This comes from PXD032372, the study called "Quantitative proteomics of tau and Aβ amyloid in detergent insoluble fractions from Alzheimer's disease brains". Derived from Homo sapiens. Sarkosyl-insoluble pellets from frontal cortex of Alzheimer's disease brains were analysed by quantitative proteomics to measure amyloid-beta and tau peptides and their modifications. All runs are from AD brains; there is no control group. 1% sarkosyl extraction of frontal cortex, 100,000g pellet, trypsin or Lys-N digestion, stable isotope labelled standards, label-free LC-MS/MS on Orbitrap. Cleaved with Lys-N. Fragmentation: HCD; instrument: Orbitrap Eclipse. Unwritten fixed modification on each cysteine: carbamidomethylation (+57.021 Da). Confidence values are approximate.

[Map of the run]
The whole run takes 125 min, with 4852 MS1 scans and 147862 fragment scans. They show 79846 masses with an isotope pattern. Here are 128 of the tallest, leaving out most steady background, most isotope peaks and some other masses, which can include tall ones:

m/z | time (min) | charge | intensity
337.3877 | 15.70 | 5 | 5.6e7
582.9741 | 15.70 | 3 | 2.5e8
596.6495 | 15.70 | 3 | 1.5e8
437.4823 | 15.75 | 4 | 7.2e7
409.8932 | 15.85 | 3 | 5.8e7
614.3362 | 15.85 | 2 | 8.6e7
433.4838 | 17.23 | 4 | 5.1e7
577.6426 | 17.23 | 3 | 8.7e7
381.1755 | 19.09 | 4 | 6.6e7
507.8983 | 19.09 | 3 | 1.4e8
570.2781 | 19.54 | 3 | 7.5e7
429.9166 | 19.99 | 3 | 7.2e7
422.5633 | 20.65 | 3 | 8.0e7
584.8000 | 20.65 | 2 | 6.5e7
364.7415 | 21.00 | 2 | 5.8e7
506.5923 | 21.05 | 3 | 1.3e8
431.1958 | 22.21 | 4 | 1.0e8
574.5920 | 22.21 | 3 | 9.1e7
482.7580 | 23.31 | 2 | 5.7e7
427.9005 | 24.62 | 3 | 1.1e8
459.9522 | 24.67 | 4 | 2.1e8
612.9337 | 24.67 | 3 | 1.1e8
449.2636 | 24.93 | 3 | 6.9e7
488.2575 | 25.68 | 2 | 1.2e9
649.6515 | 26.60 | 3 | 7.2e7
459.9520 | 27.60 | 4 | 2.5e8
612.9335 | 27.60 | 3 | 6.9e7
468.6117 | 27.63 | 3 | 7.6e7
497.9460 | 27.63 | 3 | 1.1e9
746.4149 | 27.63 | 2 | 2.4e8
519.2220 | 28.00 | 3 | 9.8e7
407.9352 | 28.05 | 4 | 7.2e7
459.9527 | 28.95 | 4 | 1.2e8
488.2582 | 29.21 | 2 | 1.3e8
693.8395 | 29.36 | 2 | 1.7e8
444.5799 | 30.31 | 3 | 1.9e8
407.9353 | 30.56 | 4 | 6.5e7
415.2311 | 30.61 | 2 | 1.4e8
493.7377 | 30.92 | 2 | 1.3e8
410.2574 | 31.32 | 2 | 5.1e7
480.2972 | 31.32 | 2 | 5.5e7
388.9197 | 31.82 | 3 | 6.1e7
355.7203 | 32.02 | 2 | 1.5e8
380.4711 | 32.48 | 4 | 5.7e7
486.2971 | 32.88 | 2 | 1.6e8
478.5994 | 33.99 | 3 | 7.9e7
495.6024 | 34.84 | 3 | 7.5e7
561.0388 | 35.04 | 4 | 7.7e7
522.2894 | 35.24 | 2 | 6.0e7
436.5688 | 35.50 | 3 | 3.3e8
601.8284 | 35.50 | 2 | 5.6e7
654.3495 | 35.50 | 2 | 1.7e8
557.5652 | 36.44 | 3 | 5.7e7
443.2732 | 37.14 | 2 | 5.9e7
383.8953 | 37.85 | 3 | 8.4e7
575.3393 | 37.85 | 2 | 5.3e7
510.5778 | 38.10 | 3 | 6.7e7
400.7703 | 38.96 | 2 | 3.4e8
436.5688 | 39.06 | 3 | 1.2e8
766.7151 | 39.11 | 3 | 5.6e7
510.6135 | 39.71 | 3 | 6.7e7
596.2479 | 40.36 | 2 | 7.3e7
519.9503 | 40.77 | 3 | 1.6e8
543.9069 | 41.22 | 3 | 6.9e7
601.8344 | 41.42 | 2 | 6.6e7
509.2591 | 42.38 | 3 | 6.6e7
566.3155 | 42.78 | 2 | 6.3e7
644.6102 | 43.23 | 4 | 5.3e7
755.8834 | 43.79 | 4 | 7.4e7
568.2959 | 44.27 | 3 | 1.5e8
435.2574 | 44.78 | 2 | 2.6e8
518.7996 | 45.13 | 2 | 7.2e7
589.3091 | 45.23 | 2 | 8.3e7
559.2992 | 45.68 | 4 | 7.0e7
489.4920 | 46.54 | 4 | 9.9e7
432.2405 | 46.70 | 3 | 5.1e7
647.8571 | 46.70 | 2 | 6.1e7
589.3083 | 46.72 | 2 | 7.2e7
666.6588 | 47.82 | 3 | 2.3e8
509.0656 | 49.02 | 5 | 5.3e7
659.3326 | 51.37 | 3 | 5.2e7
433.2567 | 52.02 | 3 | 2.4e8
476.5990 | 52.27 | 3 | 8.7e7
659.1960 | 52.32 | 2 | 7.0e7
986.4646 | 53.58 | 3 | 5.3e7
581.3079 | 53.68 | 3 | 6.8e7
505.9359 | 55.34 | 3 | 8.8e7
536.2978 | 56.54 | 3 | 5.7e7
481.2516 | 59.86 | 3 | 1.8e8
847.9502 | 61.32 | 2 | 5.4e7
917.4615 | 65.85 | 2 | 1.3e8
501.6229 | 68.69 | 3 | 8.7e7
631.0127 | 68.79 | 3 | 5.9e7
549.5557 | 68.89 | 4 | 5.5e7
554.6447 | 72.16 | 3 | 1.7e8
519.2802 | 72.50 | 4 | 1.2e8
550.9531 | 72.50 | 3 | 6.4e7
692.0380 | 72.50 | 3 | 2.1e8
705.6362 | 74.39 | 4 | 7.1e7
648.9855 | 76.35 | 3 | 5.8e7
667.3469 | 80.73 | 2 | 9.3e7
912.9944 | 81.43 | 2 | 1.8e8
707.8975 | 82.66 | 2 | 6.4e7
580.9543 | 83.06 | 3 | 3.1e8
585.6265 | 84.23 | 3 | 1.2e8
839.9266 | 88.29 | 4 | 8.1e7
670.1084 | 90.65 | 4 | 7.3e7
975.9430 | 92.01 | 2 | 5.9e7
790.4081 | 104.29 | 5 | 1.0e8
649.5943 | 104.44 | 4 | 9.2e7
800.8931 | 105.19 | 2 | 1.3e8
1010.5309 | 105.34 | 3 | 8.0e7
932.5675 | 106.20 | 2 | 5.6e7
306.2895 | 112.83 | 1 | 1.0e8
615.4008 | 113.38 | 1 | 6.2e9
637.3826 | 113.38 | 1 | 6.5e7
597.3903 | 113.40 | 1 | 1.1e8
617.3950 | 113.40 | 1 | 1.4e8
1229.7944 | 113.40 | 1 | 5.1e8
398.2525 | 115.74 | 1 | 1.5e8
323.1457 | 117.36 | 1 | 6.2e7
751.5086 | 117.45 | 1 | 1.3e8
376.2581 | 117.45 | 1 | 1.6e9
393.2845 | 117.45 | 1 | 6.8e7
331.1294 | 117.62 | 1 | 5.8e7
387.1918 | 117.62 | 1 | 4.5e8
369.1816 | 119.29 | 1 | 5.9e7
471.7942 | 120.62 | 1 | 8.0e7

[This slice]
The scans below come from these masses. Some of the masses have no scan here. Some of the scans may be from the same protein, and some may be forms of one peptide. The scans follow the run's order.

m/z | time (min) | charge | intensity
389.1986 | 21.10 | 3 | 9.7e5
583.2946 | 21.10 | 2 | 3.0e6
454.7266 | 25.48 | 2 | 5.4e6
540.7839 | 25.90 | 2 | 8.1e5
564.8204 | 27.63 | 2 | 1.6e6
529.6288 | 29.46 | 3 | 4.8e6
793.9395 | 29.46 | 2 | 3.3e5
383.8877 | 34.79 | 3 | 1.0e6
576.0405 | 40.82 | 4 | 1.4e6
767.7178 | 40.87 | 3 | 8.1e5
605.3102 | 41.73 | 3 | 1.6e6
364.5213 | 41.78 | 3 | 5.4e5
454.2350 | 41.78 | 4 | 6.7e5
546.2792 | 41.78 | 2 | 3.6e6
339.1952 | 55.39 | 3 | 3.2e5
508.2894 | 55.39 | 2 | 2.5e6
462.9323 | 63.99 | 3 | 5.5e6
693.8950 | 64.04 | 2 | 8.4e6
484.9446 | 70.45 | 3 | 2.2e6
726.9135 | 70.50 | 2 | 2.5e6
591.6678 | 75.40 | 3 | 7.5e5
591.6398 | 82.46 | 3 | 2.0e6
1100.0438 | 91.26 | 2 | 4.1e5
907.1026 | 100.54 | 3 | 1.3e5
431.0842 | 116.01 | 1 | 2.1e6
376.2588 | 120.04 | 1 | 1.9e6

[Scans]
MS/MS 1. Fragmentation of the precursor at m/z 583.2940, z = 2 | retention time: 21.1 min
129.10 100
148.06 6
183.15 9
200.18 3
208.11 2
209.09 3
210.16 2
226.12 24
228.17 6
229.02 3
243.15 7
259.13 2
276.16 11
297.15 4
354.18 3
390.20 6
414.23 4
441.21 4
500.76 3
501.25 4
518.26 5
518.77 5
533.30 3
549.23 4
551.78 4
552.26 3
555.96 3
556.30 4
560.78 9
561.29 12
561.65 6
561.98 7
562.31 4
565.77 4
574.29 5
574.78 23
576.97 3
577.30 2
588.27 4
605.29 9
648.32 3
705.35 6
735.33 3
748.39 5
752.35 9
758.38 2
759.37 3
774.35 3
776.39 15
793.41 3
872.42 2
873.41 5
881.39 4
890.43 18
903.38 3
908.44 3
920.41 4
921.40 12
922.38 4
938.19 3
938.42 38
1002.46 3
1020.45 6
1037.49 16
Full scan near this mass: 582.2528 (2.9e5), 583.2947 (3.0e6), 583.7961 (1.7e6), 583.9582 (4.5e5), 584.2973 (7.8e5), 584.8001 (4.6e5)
Likeliest peptide: KVGEFSGANKE
Match probability: 0.99
Fragment assignments:
129.10 100 ?
148.06 6 y1
183.15 9 ?
200.18 3 a2
208.11 2 ?
209.09 3 ?
210.16 2 b2-H2O
226.12 24 ?
228.17 6 b2
229.02 3 ?
243.15 7 int NK
259.13 2 y2-NH3
276.16 11 y2
297.15 4 ?
354.18 3 ?
390.20 6 y3
414.23 4 b4
441.21 4 y8^2
500.76 3 b10-H2O^2
501.25 4 b10-NH3^2
518.26 5 y5
518.77 5 ?
533.30 3 ?
549.23 4 ?
551.78 4 ?
552.26 3 ?
555.96 3 ?
556.30 4 ?
560.78 9 ?
561.29 12 ?
561.65 6 ?
561.98 7 ?
562.31 4 ?
565.77 4 ?
574.29 5 precursor-H2O^2
574.78 23 precursor-NH3^2
576.97 3 ?
577.30 2 ?
588.27 4 y6-NH3
605.29 9 y6
648.32 3 b6
705.35 6 b7
735.33 3 y7-NH3
748.39 5 ?
752.35 9 y7
758.38 2 b8-H2O
759.37 3 b8-NH3
774.35 3 ?
776.39 15 b8
793.41 3 ?
872.42 2 b9-H2O
873.41 5 b9-NH3
881.39 4 y8
890.43 18 b9
903.38 3 ?
908.44 3 ?
920.41 4 y9-H2O
921.40 12 y9-NH3
922.38 4 ?
938.19 3 ?
938.42 38 y9
1002.46 3 ?
1020.45 6 y10-NH3
1037.49 16 y10

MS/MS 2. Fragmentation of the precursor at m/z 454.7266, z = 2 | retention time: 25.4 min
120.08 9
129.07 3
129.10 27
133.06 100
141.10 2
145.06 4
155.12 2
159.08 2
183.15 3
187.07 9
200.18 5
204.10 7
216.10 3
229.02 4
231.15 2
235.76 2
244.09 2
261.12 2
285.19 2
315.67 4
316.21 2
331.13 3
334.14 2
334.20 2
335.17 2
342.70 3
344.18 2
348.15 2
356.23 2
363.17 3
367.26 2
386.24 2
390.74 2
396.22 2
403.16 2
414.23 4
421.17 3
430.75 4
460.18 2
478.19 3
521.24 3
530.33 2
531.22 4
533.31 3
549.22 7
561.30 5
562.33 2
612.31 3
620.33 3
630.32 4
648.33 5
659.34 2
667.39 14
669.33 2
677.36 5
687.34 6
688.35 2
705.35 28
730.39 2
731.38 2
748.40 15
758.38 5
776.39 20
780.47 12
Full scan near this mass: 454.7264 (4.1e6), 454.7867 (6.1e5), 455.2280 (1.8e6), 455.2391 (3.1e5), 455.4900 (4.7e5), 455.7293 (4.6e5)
Relative to scan 1, this peptide measures about 257.13 Da lighter. Shared peaks include scan 1's b4, b7 and b8. Moved by the same mass: that scan's y3 to 133.06 (y1 here), y5 to 261.12 (y3 here), y6 to 348.15 (y4 here).
Likeliest peptide: KVGEFSGAN
Match probability: 0.99
Fragment assignments:
120.08 9 F immonium
129.07 3 int GA
129.10 27 ?
133.06 100 y1
141.10 2 ?
145.06 4 int SG
155.12 2 ?
159.08 2 ?
183.15 3 ?
187.07 9 y2-NH3
200.18 5 a2
204.10 7 y2
216.10 3 int SGA
229.02 4 ?
231.15 2 ?
235.76 2 ?
244.09 2 y3-NH3
261.12 2 y3
285.19 2 b3
315.67 4 b6-H2O^2
316.21 2 ?
331.13 3 y4-NH3
334.14 2 int GEF
334.20 2 ?
335.17 2 ?
342.70 3 ?
344.18 2 b7-H2O^2
348.15 2 y4
356.23 2 ?
363.17 3 int FSGA
367.26 2 ?
386.24 2 a4
390.74 2 ?
396.22 2 b4-H2O
403.16 2 ?
414.23 4 b4
421.17 3 int GEFS
430.75 4 ?
460.18 2 ?
478.19 3 y5-NH3
521.24 3 ?
530.33 2 ?
531.22 4 ?
533.31 3 a5
549.22 7 ?
561.30 5 b5
562.33 2 ?
612.31 3 ?
620.33 3 ?
630.32 4 b6-H2O
648.33 5 ?
659.34 2 ?
667.39 14 ?
669.33 2 ?
677.36 5 a7
687.34 6 b7-H2O
688.35 2 ?
705.35 28 b7
730.39 2 ?
731.38 2 ?
748.40 15 a8
758.38 5 b8-H2O
776.39 20 b8
780.47 12 ?

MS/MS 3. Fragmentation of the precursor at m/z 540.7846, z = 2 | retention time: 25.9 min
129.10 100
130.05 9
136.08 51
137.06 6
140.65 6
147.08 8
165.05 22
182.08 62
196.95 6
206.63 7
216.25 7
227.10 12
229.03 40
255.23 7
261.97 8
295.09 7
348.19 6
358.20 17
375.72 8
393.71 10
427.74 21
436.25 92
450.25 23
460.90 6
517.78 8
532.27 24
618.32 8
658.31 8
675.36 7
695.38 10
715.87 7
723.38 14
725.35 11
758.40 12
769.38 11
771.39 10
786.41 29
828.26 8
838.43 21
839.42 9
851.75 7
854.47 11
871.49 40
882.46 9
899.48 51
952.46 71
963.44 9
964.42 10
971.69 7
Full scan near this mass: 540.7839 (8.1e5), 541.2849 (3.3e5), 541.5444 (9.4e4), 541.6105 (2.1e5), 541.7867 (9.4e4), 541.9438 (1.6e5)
Likeliest peptide: KNLRGCGLY
Match probability: 0.98
Fragment assignments:
129.10 100 ?
130.05 9 ?
136.08 51 Y immonium
137.06 6 ?
140.65 6 ?
147.08 8 ?
165.05 22 ?
182.08 62 y1
196.95 6 ?
206.63 7 ?
216.25 7 ?
227.10 12 ?
229.03 40 ?
255.23 7 ?
261.97 8 ?
295.09 7 ?
348.19 6 ?
358.20 17 ?
375.72 8 ?
393.71 10 b7^2
427.74 21 ?
436.25 92 ?
450.25 23 b8^2
460.90 6 ?
517.78 8 ?
532.27 24 precursor-NH3^2
618.32 8 ?
658.31 8 ?
675.36 7 ?
695.38 10 ?
715.87 7 ?
723.38 14 ?
725.35 11 y6
758.40 12 ?
769.38 11 b7-NH3
771.39 10 ?
786.41 29 b7
828.26 8 ?
838.43 21 y7
839.42 9 ?
851.75 7 ?
854.47 11 ?
871.49 40 a8
882.46 9 b8-NH3
899.48 51 b8
952.46 71 y8
963.44 9 ?
964.42 10 ?
971.69 7 ?

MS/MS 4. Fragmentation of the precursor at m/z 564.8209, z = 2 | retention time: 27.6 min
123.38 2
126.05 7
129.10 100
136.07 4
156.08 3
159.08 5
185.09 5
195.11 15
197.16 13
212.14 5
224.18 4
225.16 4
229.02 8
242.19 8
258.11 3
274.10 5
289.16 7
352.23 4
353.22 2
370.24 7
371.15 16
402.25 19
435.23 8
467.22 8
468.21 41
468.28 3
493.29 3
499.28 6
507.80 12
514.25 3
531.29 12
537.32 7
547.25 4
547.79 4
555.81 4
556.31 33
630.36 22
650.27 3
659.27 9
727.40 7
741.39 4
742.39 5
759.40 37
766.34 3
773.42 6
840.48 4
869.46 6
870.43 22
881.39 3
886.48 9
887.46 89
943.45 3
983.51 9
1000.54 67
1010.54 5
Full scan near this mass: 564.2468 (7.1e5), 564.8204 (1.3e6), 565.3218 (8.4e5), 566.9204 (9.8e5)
Likeliest peptide: KLQEVEIRN
Match probability: 0.99
Fragment assignments:
123.38 2 ?
126.05 7 ?
129.10 100 ?
136.07 4 ?
156.08 3 ?
159.08 5 ?
185.09 5 ?
195.11 15 ?
197.16 13 ?
212.14 5 ?
224.18 4 b2-H2O
225.16 4 b2-NH3
229.02 8 ?
242.19 8 b2
258.11 3 int QE
274.10 5 ?
289.16 7 y2
352.23 4 b3-H2O
353.22 2 ?
370.24 7 b3
371.15 16 ?
402.25 19 y3
435.23 8 y7-H2O^2
467.22 8 ?
468.21 41 ?
468.28 3 ?
493.29 3 ?
499.28 6 b4
507.80 12 ?
514.25 3 ?
531.29 12 y4
537.32 7 ?
547.25 4 ?
547.79 4 ?
555.81 4 precursor-H2O^2
556.31 33 precursor-NH3^2
630.36 22 y5
650.27 3 ?
659.27 9 ?
727.40 7 b6
741.39 4 y6-H2O
742.39 5 ?
759.40 37 y6
766.34 3 ?
773.42 6 ?
840.48 4 b7
869.46 6 ?
870.43 22 y7-NH3
881.39 3 ?
886.48 9 ?
887.46 89 y7
943.45 3 ?
983.51 9 y8-NH3
1000.54 67 y8
1010.54 5 ?

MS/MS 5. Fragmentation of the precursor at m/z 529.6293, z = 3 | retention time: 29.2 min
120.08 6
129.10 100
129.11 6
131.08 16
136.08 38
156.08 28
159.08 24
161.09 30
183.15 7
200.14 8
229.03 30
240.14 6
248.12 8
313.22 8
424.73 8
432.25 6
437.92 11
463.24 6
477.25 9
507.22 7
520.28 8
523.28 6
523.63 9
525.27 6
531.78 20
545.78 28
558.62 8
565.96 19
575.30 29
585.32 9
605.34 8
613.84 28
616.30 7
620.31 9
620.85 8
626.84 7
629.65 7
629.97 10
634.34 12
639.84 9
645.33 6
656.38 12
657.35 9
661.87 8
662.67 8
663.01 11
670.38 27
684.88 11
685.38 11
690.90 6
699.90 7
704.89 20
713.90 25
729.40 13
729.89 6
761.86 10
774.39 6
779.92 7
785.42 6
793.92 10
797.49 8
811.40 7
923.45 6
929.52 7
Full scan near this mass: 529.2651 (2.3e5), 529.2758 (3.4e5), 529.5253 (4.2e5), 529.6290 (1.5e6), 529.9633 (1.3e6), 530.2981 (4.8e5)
Likeliest peptide: KAIEKNLKEDGISAA
Match probability: 0.99
Fragment assignments:
120.08 6 ?
129.10 100 ?
129.11 6 ?
131.08 16 ?
136.08 38 ?
156.08 28 ?
159.08 24 ?
161.09 30 y2
183.15 7 ?
200.14 8 b2
229.03 30 ?
240.14 6 ?
248.12 8 y3
313.22 8 b3
424.73 8 ?
432.25 6 ?
437.92 11 ?
463.24 6 ?
477.25 9 ?
507.22 7 ?
520.28 8 ?
523.28 6 ?
523.63 9 precursor-H2O^3
525.27 6 ?
531.78 20 ?
545.78 28 ?
558.62 8 ?
565.96 19 ?
575.30 29 ?
585.32 9 b10^2
605.34 8 ?
613.84 28 b11^2
616.30 7 ?
620.31 9 ?
620.85 8 ?
626.84 7 ?
629.65 7 ?
629.97 10 ?
634.34 12 ?
639.84 9 ?
645.33 6 ?
656.38 12 ?
657.35 9 ?
661.87 8 b12-NH3^2
662.67 8 ?
663.01 11 ?
670.38 27 b12^2
684.88 11 ?
685.38 11 ?
690.90 6 ?
699.90 7 ?
704.89 20 b13-H2O^2
713.90 25 b13^2
729.40 13 ?
729.89 6 y14^2
761.86 10 ?
774.39 6 ?
779.92 7 ?
785.42 6 ?
793.92 10 ?
797.49 8 b7
811.40 7 ?
923.45 6 ?
929.52 7 ?

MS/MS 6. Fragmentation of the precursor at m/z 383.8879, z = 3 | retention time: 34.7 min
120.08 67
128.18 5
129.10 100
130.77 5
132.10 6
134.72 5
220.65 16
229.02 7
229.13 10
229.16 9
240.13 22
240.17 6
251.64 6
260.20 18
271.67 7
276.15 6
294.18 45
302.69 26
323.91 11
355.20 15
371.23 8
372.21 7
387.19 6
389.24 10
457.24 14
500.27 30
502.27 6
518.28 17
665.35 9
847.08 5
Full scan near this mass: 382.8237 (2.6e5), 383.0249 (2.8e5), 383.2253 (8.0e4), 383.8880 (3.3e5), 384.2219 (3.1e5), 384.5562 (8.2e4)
Likeliest peptide: KKDLFEEKI
Match probability: 0.50
Other candidates: KKDIFEEKI [0.50]
I/L variants: identical fragment masses.
Fragment assignments, assuming the first:
120.08 67 F immonium
128.18 5 ?
129.10 100 b2^2
130.77 5 ?
132.10 6 y1
134.72 5 ?
220.65 16 ?
229.02 7 ?
229.13 10 ?
229.16 9 ?
240.13 22 ?
240.17 6 ?
251.64 6 ?
260.20 18 y2
271.67 7 ?
276.15 6 ?
294.18 45 ?
302.69 26 ?
323.91 11 ?
355.20 15 b3-NH3
371.23 8 y3-H2O
372.21 7 y3-NH3
387.19 6 ?
389.24 10 y3
457.24 14 ?
500.27 30 y4-H2O
502.27 6 ?
518.28 17 y4
665.35 9 y5
847.08 5 ?

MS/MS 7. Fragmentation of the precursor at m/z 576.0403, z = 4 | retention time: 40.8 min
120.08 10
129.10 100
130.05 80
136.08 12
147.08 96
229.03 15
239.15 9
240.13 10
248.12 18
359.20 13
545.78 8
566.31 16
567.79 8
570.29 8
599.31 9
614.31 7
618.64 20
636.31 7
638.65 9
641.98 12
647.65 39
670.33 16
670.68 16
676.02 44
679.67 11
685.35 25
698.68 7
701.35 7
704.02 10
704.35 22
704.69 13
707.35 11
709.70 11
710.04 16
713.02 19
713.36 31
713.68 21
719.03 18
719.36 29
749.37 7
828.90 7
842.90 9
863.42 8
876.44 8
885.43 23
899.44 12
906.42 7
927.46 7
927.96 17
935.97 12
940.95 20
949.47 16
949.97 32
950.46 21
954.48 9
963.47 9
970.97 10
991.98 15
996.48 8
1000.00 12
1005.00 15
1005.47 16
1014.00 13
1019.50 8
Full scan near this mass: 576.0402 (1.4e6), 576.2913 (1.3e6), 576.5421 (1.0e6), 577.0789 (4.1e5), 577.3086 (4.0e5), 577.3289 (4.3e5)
Likeliest peptide: KQEIDNARELQEQRDSLTQ
Match probability: 0.90
Fragment assignments:
120.08 10 b2-H2O^2
129.10 100 ?
130.05 80 y1-NH3
136.08 12 ?
147.08 96 y1
229.03 15 ?
239.15 9 b2-H2O
240.13 10 b2-NH3
248.12 18 y2
359.20 13 ?
545.78 8 ?
566.31 16 ?
567.79 8 ?
570.29 8 ?
599.31 9 b10^2
614.31 7 b5
618.64 20 b15^3
636.31 7 ?
638.65 9 ?
641.98 12 ?
647.65 39 b16^3
670.33 16 ?
670.68 16 ?
676.02 44 ?
679.67 11 ?
685.35 25 b17^3
698.68 7 ?
701.35 7 y6-H2O
704.02 10 ?
704.35 22 ?
704.69 13 ?
707.35 11 ?
709.70 11 ?
710.04 16 ?
713.02 19 ?
713.36 31 ?
713.68 21 ?
719.03 18 b18^3
719.36 29 y6
749.37 7 ?
828.90 7 ?
842.90 9 ?
863.42 8 ?
876.44 8 ?
885.43 23 ?
899.44 12 ?
906.42 7 ?
927.46 7 b15^2
927.96 17 ?
935.97 12 ?
940.95 20 ?
949.47 16 y16-H2O^2
949.97 32 y16-NH3^2
950.46 21 ?
954.48 9 ?
963.47 9 ?
970.97 10 b16^2
991.98 15 ?
996.48 8 ?
1000.00 12 ?
1005.00 15 ?
1005.47 16 ?
1014.00 13 y17-H2O^2
1019.50 8 ?

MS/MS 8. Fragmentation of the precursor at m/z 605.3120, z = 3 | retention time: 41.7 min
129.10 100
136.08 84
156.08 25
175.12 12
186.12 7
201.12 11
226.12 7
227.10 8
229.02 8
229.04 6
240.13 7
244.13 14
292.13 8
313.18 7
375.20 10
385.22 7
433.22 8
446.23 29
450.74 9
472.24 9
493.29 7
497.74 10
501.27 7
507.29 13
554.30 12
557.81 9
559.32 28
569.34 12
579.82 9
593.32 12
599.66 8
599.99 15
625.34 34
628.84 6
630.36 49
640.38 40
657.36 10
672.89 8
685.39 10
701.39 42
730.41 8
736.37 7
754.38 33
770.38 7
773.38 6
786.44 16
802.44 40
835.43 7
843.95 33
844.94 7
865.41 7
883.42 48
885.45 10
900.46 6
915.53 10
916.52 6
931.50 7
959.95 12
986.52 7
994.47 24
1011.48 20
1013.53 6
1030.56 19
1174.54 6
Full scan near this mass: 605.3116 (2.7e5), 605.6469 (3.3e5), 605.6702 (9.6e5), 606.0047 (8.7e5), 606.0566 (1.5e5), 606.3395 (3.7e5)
Likeliest peptide: KQQLAAYQEEAERLH
Match probability: 0.99
Fragment assignments:
129.10 100 ?
136.08 84 Y immonium
156.08 25 y1
175.12 12 ?
186.12 7 ?
201.12 11 ?
226.12 7 ?
227.10 8 ?
229.02 8 ?
229.04 6 ?
240.13 7 b2-NH3
244.13 14 ?
292.13 8 ?
313.18 7 ?
375.20 10 ?
385.22 7 b3
433.22 8 y7-H2O^2
446.23 29 ?
450.74 9 ?
472.24 9 ?
493.29 7 ?
497.74 10 y8-NH3^2
501.27 7 ?
507.29 13 ?
554.30 12 y4
557.81 9 ?
559.32 28 ?
569.34 12 b5
579.82 9 ?
593.32 12 ?
599.66 8 ?
599.99 15 ?
625.34 34 y5
628.84 6 ?
630.36 49 ?
640.38 40 b6
657.36 10 ?
672.89 8 ?
685.39 10 ?
701.39 42 ?
730.41 8 ?
736.37 7 y6-H2O
754.38 33 y6
770.38 7 y13-H2O^2
773.38 6 b13^2
786.44 16 ?
802.44 40 ?
835.43 7 ?
843.95 33 ?
844.94 7 ?
865.41 7 y7-H2O
883.42 48 y7
885.45 10 ?
900.46 6 ?
915.53 10 ?
916.52 6 ?
931.50 7 b8
959.95 12 ?
986.52 7 ?
994.47 24 y8-NH3
1011.48 20 y8
1013.53 6 ?
1030.56 19 ?
1174.54 6 y9
Likely co-fragmented peptide: KDIDGKKDITAALAAER (3+), giving y1 175.12, b2 244.13, y3 375.20, y4 446.23, b4 472.24, y5 559.32, y6 630.36, b6 657.36, y7 701.39, y8 802.44, y9 915.53

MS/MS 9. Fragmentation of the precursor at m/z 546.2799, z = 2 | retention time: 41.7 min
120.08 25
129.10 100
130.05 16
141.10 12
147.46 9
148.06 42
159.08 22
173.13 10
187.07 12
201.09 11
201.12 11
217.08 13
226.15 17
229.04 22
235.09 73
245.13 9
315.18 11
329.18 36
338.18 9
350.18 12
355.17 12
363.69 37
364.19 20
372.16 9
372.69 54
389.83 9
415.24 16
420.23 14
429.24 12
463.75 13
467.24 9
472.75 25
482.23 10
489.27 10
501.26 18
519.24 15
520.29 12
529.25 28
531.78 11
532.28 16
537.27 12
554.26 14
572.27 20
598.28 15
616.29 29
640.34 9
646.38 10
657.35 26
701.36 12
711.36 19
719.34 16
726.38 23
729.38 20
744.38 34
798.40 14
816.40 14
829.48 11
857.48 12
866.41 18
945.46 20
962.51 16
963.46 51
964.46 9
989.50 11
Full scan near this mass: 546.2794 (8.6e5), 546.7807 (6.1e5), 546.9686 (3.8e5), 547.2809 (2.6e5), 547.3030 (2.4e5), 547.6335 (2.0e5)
Likeliest peptide: KPFFHSLSE
Match probability: 0.99
Fragment assignments:
120.08 25 F immonium
129.10 100 ?
130.05 16 y1-H2O
141.10 12 ?
147.46 9 ?
148.06 42 y1
159.08 22 ?
173.13 10 int SL-CO
187.07 12 ?
201.09 11 ?
201.12 11 int SL
217.08 13 y2-H2O
226.15 17 b2
229.04 22 ?
235.09 73 y2
245.13 9 int PF
315.18 11 ?
329.18 36 b5^2
338.18 9 int HSL
350.18 12 ?
355.17 12 ?
363.69 37 b6-H2O^2
364.19 20 b6-NH3^2
372.16 9 int FHS
372.69 54 b6^2
389.83 9 ?
415.24 16 ?
420.23 14 b7-H2O^2
429.24 12 b7^2
463.75 13 b8-H2O^2
467.24 9 ?
472.75 25 b8^2
482.23 10 y8^2
489.27 10 ?
501.26 18 ?
519.24 15 ?
520.29 12 b4
529.25 28 int PFFH
531.78 11 ?
532.28 16 ?
537.27 12 precursor-H2O^2
554.26 14 y5-H2O
572.27 20 y5
598.28 15 ?
616.29 29 int PFFHS
640.34 9 b5-NH3
646.38 10 ?
657.35 26 b5
701.36 12 ?
711.36 19 ?
719.34 16 y6
726.38 23 b6-H2O
729.38 20 ?
744.38 34 b6
798.40 14 ?
816.40 14 ?
829.48 11 ?
857.48 12 b7
866.41 18 y7
945.46 20 y8-H2O
962.51 16 ?
963.46 51 y8
964.46 9 ?
989.50 11 ?

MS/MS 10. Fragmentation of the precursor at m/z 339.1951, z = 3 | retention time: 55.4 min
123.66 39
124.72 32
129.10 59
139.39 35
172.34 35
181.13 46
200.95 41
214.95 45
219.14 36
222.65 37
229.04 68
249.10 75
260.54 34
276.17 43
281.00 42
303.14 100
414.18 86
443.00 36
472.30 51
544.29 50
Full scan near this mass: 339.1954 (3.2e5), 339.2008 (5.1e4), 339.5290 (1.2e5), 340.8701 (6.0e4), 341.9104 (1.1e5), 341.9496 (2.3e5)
Likeliest peptide: KFPVIQHF
Match probability: 0.90
Fragment assignments:
123.66 39 ?
124.72 32 ?
129.10 59 ?
139.39 35 ?
172.34 35 ?
181.13 46 ?
200.95 41 ?
214.95 45 ?
219.14 36 ?
222.65 37 ?
229.04 68 ?
249.10 75 ?
260.54 34 ?
276.17 43 b2
281.00 42 ?
303.14 100 y2
414.18 86 y3-NH3
443.00 36 ?
472.30 51 b4
544.29 50 y4

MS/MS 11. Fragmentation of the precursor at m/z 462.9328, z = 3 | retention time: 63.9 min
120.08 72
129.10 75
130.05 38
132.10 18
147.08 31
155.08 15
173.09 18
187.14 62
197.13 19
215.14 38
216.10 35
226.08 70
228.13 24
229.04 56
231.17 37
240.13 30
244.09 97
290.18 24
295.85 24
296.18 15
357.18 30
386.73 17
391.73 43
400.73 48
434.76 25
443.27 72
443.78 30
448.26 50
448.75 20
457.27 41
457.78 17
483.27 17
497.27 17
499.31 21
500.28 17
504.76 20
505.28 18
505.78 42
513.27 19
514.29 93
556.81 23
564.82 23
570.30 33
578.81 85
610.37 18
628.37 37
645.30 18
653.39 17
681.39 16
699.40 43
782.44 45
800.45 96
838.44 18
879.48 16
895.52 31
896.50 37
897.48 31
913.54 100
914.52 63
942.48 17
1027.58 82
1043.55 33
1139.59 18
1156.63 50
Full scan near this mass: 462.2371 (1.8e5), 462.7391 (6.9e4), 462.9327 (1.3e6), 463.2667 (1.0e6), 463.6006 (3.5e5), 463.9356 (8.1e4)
Likeliest peptide: KEKLEATINELV
Match probability: 0.99
Fragment assignments:
120.08 72 ?
129.10 75 ?
130.05 38 ?
132.10 18 ?
147.08 31 ?
155.08 15 int AT-H2O
173.09 18 int AT
187.14 62 int TI-CO
197.13 19 int TI-H2O
215.14 38 int TI
216.10 35 int NE-CO
226.08 70 int NE-H2O
228.13 24 int IN
229.04 56 ?
231.17 37 y2
240.13 30 b2-H2O
244.09 97 int NE
290.18 24 ?
295.85 24 ?
296.18 15 ?
357.18 30 int INE
386.73 17 ?
391.73 43 b7-H2O^2
400.73 48 b7^2
434.76 25 ?
443.27 72 ?
443.78 30 ?
448.26 50 b8-H2O^2
448.75 20 b8-NH3^2
457.27 41 b8^2
457.78 17 ?
483.27 17 ?
497.27 17 ?
499.31 21 b4
500.28 17 ?
504.76 20 ?
505.28 18 b9-H2O^2
505.78 42 b9-NH3^2
513.27 19 ?
514.29 93 b9^2
556.81 23 y10-NH3^2
564.82 23 ?
570.30 33 y5-NH3
578.81 85 b10^2
610.37 18 b5-H2O
628.37 37 b5
645.30 18 ?
653.39 17 ?
681.39 16 b6-H2O
699.40 43 b6
782.44 45 b7-H2O
800.45 96 b7
838.44 18 ?
879.48 16 ?
895.52 31 b8-H2O
896.50 37 b8-NH3
897.48 31 ?
913.54 100 b8
914.52 63 ?
942.48 17 ?
1027.58 82 b9
1043.55 33 ?
1139.59 18 b10-NH3
1156.63 50 b10

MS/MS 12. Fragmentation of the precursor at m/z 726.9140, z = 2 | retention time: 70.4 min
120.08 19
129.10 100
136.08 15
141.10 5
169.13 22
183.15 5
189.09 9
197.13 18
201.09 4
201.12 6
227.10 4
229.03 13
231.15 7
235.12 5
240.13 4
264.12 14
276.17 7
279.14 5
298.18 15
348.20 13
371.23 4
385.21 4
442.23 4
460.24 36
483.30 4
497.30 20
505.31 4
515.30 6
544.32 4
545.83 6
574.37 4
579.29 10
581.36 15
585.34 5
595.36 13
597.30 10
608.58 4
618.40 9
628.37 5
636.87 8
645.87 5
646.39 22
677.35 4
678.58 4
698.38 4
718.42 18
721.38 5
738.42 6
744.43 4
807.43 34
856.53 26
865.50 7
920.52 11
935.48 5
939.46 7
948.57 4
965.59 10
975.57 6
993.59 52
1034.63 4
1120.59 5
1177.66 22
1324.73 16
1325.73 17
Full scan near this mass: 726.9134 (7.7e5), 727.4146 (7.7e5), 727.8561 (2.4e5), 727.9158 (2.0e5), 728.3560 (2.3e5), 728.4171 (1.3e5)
Likeliest peptide: KFGSLLPIHPVTSG
Match probability: 0.99
Fragment assignments:
120.08 19 F immonium
129.10 100 ?
136.08 15 ?
141.10 5 ?
169.13 22 int PV-CO
183.15 5 ?
189.09 9 int TS
197.13 18 int PV
201.09 4 ?
201.12 6 int SL
227.10 4 ?
229.03 13 ?
231.15 7 ?
235.12 5 int HP
240.13 4 ?
264.12 14 y3
276.17 7 b2
279.14 5 ?
298.18 15 int PVT
348.20 13 ?
371.23 4 int GSLL
385.21 4 int PVTS
442.23 4 y5-H2O
460.24 36 y5
483.30 4 ?
497.30 20 b9^2
505.31 4 ?
515.30 6 b5-H2O
544.32 4 int PIHPV
545.83 6 b10^2
574.37 4 ?
579.29 10 y6-H2O
581.36 15 ?
585.34 5 ?
595.36 13 b11^2
597.30 10 y6
608.58 4 ?
618.40 9 a6
628.37 5 ?
636.87 8 b12-H2O^2
645.87 5 b12^2
646.39 22 b6
677.35 4 ?
678.58 4 ?
698.38 4 ?
718.42 18 ?
721.38 5 ?
738.42 6 ?
744.43 4 ?
807.43 34 y8
856.53 26 b8
865.50 7 ?
920.52 11 y9
935.48 5 ?
939.46 7 ?
948.57 4 ?
965.59 10 a9
975.57 6 b9-H2O
993.59 52 b9
1034.63 4 ?
1120.59 5 ?
1177.66 22 y12
1324.73 16 y13
1325.73 17 y13 13C

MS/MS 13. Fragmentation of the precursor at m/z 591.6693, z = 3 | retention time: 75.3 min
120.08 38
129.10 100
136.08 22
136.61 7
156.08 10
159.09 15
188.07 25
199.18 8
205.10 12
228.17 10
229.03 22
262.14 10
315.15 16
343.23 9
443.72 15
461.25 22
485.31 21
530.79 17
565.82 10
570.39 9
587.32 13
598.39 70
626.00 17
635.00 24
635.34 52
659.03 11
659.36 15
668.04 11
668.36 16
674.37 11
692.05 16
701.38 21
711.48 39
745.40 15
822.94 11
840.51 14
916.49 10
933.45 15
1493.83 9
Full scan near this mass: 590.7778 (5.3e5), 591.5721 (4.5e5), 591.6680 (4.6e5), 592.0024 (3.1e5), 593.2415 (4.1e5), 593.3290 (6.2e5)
Likeliest peptide: KLTAALLESTANVKQW
Match probability: 0.99
Fragment assignments:
120.08 38 ?
129.10 100 ?
136.08 22 ?
136.61 7 ?
156.08 10 ?
159.09 15 W immonium
188.07 25 ?
199.18 8 ?
205.10 12 y1
228.17 10 ?
229.03 22 ?
262.14 10 ?
315.15 16 y2-H2O
343.23 9 b3
443.72 15 ?
461.25 22 y3
485.31 21 b5
530.79 17 ?
565.82 10 ?
570.39 9 ?
587.32 13 ?
598.39 70 b6
626.00 17 ?
635.00 24 ?
635.34 52 ?
659.03 11 ?
659.36 15 ?
668.04 11 ?
668.36 16 ?
674.37 11 y5
692.05 16 ?
701.38 21 ?
711.48 39 b7
745.40 15 y6
822.94 11 y15^2
840.51 14 b8
916.49 10 ?
933.45 15 ?
1493.83 9 ?

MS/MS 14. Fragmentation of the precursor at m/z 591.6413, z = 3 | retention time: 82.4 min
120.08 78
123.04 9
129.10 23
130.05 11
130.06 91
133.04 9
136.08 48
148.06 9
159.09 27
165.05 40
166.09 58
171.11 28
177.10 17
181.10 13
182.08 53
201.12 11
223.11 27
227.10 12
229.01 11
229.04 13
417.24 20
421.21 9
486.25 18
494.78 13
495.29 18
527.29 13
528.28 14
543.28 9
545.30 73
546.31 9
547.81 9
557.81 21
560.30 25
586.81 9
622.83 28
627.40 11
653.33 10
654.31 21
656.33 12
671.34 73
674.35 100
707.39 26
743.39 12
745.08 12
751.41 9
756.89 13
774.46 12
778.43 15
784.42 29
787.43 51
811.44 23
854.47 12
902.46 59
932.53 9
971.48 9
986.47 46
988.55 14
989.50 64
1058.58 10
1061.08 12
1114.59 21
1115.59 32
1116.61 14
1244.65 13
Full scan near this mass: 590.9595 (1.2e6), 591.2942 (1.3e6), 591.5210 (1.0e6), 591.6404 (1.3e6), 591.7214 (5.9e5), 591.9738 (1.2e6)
Likeliest peptide: KDLEGQLSDLEQRLE
Match probability: 0.99
Fragment assignments:
120.08 78 ?
123.04 9 ?
129.10 23 ?
130.05 11 y1-H2O
130.06 91 ?
133.04 9 ?
136.08 48 ?
148.06 9 y1
159.09 27 ?
165.05 40 ?
166.09 58 ?
171.11 28 ?
177.10 17 ?
181.10 13 ?
182.08 53 ?
201.12 11 int LS
223.11 27 ?
227.10 12 b2-NH3
229.01 11 ?
229.04 13 ?
417.24 20 y3
421.21 9 ?
486.25 18 b4
494.78 13 ?
495.29 18 ?
527.29 13 y4-H2O
528.28 14 y4-NH3
543.28 9 b5
545.30 73 y4
546.31 9 ?
547.81 9 ?
557.81 21 ?
560.30 25 ?
586.81 9 ?
622.83 28 ?
627.40 11 ?
653.33 10 b6-H2O
654.31 21 b6-NH3
656.33 12 y5-H2O
671.34 73 b6
674.35 100 y5
707.39 26 ?
743.39 12 ?
745.08 12 ?
751.41 9 ?
756.89 13 b13^2
774.46 12 ?
778.43 15 ?
784.42 29 b7
787.43 51 y6
811.44 23 ?
854.47 12 ?
902.46 59 y7
932.53 9 ?
971.48 9 y8-H2O
986.47 46 b9
988.55 14 ?
989.50 64 y8
1058.58 10 ?
1061.08 12 ?
1114.59 21 ?
1115.59 32 ?
1116.61 14 ?
1244.65 13 ?

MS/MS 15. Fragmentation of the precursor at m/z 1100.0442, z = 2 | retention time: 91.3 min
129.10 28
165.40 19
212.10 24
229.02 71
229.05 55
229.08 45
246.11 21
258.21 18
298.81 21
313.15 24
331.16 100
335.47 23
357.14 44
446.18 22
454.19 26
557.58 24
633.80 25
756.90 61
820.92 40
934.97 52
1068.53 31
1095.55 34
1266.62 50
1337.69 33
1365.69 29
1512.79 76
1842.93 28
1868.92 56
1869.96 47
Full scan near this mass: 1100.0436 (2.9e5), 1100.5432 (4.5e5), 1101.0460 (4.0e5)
Likeliest peptide: (+42.01)-GEQPIFSTRAHVFQIDPNT
Match probability: 0.99
Fragment assignments:
129.10 28 ?
165.40 19 ?
212.10 24 int PN
229.02 71 ?
229.05 55 ?
229.08 45 b2
246.11 21 ?
258.21 18 ?
298.81 21 ?
313.15 24 y3-H2O
331.16 100 y3
335.47 23 ?
357.14 44 b3
446.18 22 y4
454.19 26 b4
557.58 24 ?
633.80 25 b11^2
756.90 61 b13^2
820.92 40 b14^2
934.97 52 b16^2
1068.53 31 ?
1095.55 34 ?
1266.62 50 b11
1337.69 33 a12
1365.69 29 b12
1512.79 76 b13
1842.93 28 y16
1868.92 56 b16
1869.96 47 ?

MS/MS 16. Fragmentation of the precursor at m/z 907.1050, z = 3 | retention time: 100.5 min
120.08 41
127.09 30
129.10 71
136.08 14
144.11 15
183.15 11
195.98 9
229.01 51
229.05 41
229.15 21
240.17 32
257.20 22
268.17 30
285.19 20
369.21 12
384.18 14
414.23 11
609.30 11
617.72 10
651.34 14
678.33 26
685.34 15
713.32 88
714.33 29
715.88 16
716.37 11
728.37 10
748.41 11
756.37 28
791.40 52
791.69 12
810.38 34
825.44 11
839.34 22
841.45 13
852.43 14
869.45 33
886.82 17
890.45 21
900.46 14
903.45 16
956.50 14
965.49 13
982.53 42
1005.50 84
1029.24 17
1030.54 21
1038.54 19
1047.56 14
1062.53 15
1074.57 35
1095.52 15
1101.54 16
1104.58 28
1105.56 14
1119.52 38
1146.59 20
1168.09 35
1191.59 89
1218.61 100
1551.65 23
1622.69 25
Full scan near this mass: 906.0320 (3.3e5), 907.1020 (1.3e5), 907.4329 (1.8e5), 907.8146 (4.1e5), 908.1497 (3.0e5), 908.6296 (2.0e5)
Likeliest peptide: (+42.01)-AEGERQPPPDSSEEAPPATQNFIIP
Match probability: 0.25
Fragment assignments:
120.08 41 F immonium
127.09 30 ?
129.10 71 ?
136.08 14 ?
144.11 15 ?
183.15 11 ?
195.98 9 ?
229.01 51 ?
229.05 41 ?
229.15 21 y2
240.17 32 ?
257.20 22 ?
268.17 30 ?
285.19 20 ?
369.21 12 ?
384.18 14 ?
414.23 11 ?
609.30 11 ?
617.72 10 ?
651.34 14 ?
678.33 26 ?
685.34 15 ?
713.32 88 b6
714.33 29 ?
715.88 16 ?
716.37 11 ?
728.37 10 ?
748.41 11 ?
756.37 28 ?
791.40 52 ?
791.69 12 ?
810.38 34 b7
825.44 11 ?
839.34 22 ?
841.45 13 ?
852.43 14 ?
869.45 33 ?
886.82 17 ?
890.45 21 ?
900.46 14 ?
903.45 16 ?
956.50 14 ?
965.49 13 ?
982.53 42 y9-H2O
1005.50 84 ?
1029.24 17 ?
1030.54 21 ?
1038.54 19 ?
1047.56 14 ?
1062.53 15 ?
1074.57 35 ?
1095.52 15 ?
1101.54 16 ?
1104.58 28 ?
1105.56 14 ?
1119.52 38 b10
1146.59 20 ?
1168.09 35 ?
1191.59 89 ?
1218.61 100 ?
1551.65 23 b14
1622.69 25 b15

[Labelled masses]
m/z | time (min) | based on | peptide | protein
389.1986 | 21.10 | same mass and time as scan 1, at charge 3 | KVGEFSGANKE | TXN
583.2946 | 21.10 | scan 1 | KVGEFSGANKE | TXN
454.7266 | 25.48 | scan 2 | KVGEFSGAN | TXN
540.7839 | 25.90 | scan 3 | KNLRGCGLY | a variant or close relative of GNAO1
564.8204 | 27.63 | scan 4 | KLQEVEIRN | HOMER1
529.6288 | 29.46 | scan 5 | KAIEKNLKEDGISAA | GNAO1
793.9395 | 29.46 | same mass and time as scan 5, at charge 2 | KAIEKNLKEDGISAA | GNAO1
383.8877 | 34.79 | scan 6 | KKDLFEEKI (I or L uncertain) | a variant or close relative of GNAO1
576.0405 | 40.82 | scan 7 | KQEIDNARELQEQRDSLTQ | HOMER1
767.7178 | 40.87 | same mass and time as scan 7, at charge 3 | KQEIDNARELQEQRDSLTQ | HOMER1
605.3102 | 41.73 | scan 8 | KQQLAAYQEEAERLH | HOMER1
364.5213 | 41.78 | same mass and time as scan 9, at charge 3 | KPFFHSLSE | TXN
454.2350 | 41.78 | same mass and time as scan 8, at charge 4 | KQQLAAYQEEAERLH | HOMER1
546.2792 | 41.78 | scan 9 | KPFFHSLSE | TXN
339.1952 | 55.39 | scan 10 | KFPVIQHF | PTPA
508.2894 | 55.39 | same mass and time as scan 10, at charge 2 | KFPVIQHF | PTPA
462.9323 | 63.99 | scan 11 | KEKLEATINELV | TXN
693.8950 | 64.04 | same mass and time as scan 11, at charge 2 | KEKLEATINELV | TXN
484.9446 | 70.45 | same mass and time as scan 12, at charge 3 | KFGSLLPIHPVTSG | PTPA
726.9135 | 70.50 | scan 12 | KFGSLLPIHPVTSG | PTPA
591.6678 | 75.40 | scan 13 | KLTAALLESTANVKQW | HOMER1
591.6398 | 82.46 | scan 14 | KDLEGQLSDLEQRLE | HOMER1
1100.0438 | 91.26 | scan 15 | (+42.01)-GEQPIFSTRAHVFQIDPNT | HOMER1
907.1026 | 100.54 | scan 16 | (+42.01)-AEGERQPPPDSSEEAPPATQNFIIP (only a guess) | PTPA, if the peptide is right
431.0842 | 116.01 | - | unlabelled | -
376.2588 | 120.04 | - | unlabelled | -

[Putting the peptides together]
- Scans 1, 2, 9 and 11: 4 peptides of Thioredoxin (TXN, P10599). These scans cover residues 39-47 and 85-105 of its 105 residues.
- Scans 3, 5 and 6: 3 peptides of Guanine nucleotide-binding protein G(o) subunit alpha (GNAO1, P09471) or of its close relatives.
- Scans 4, 7, 8, 13, 14 and 15: 6 peptides of Homer protein homolog 1 (HOMER1, Q86YM7). These scans cover residues 2-20, 196-226 and 271-313 of its 354 residues.
- Scans 10 and 12: 2 peptides of Serine/threonine-protein phosphatase 2A activator (PTPA, Q15257). These scans cover residues 337-358 of its 358 residues. Scan 16 may belong here too.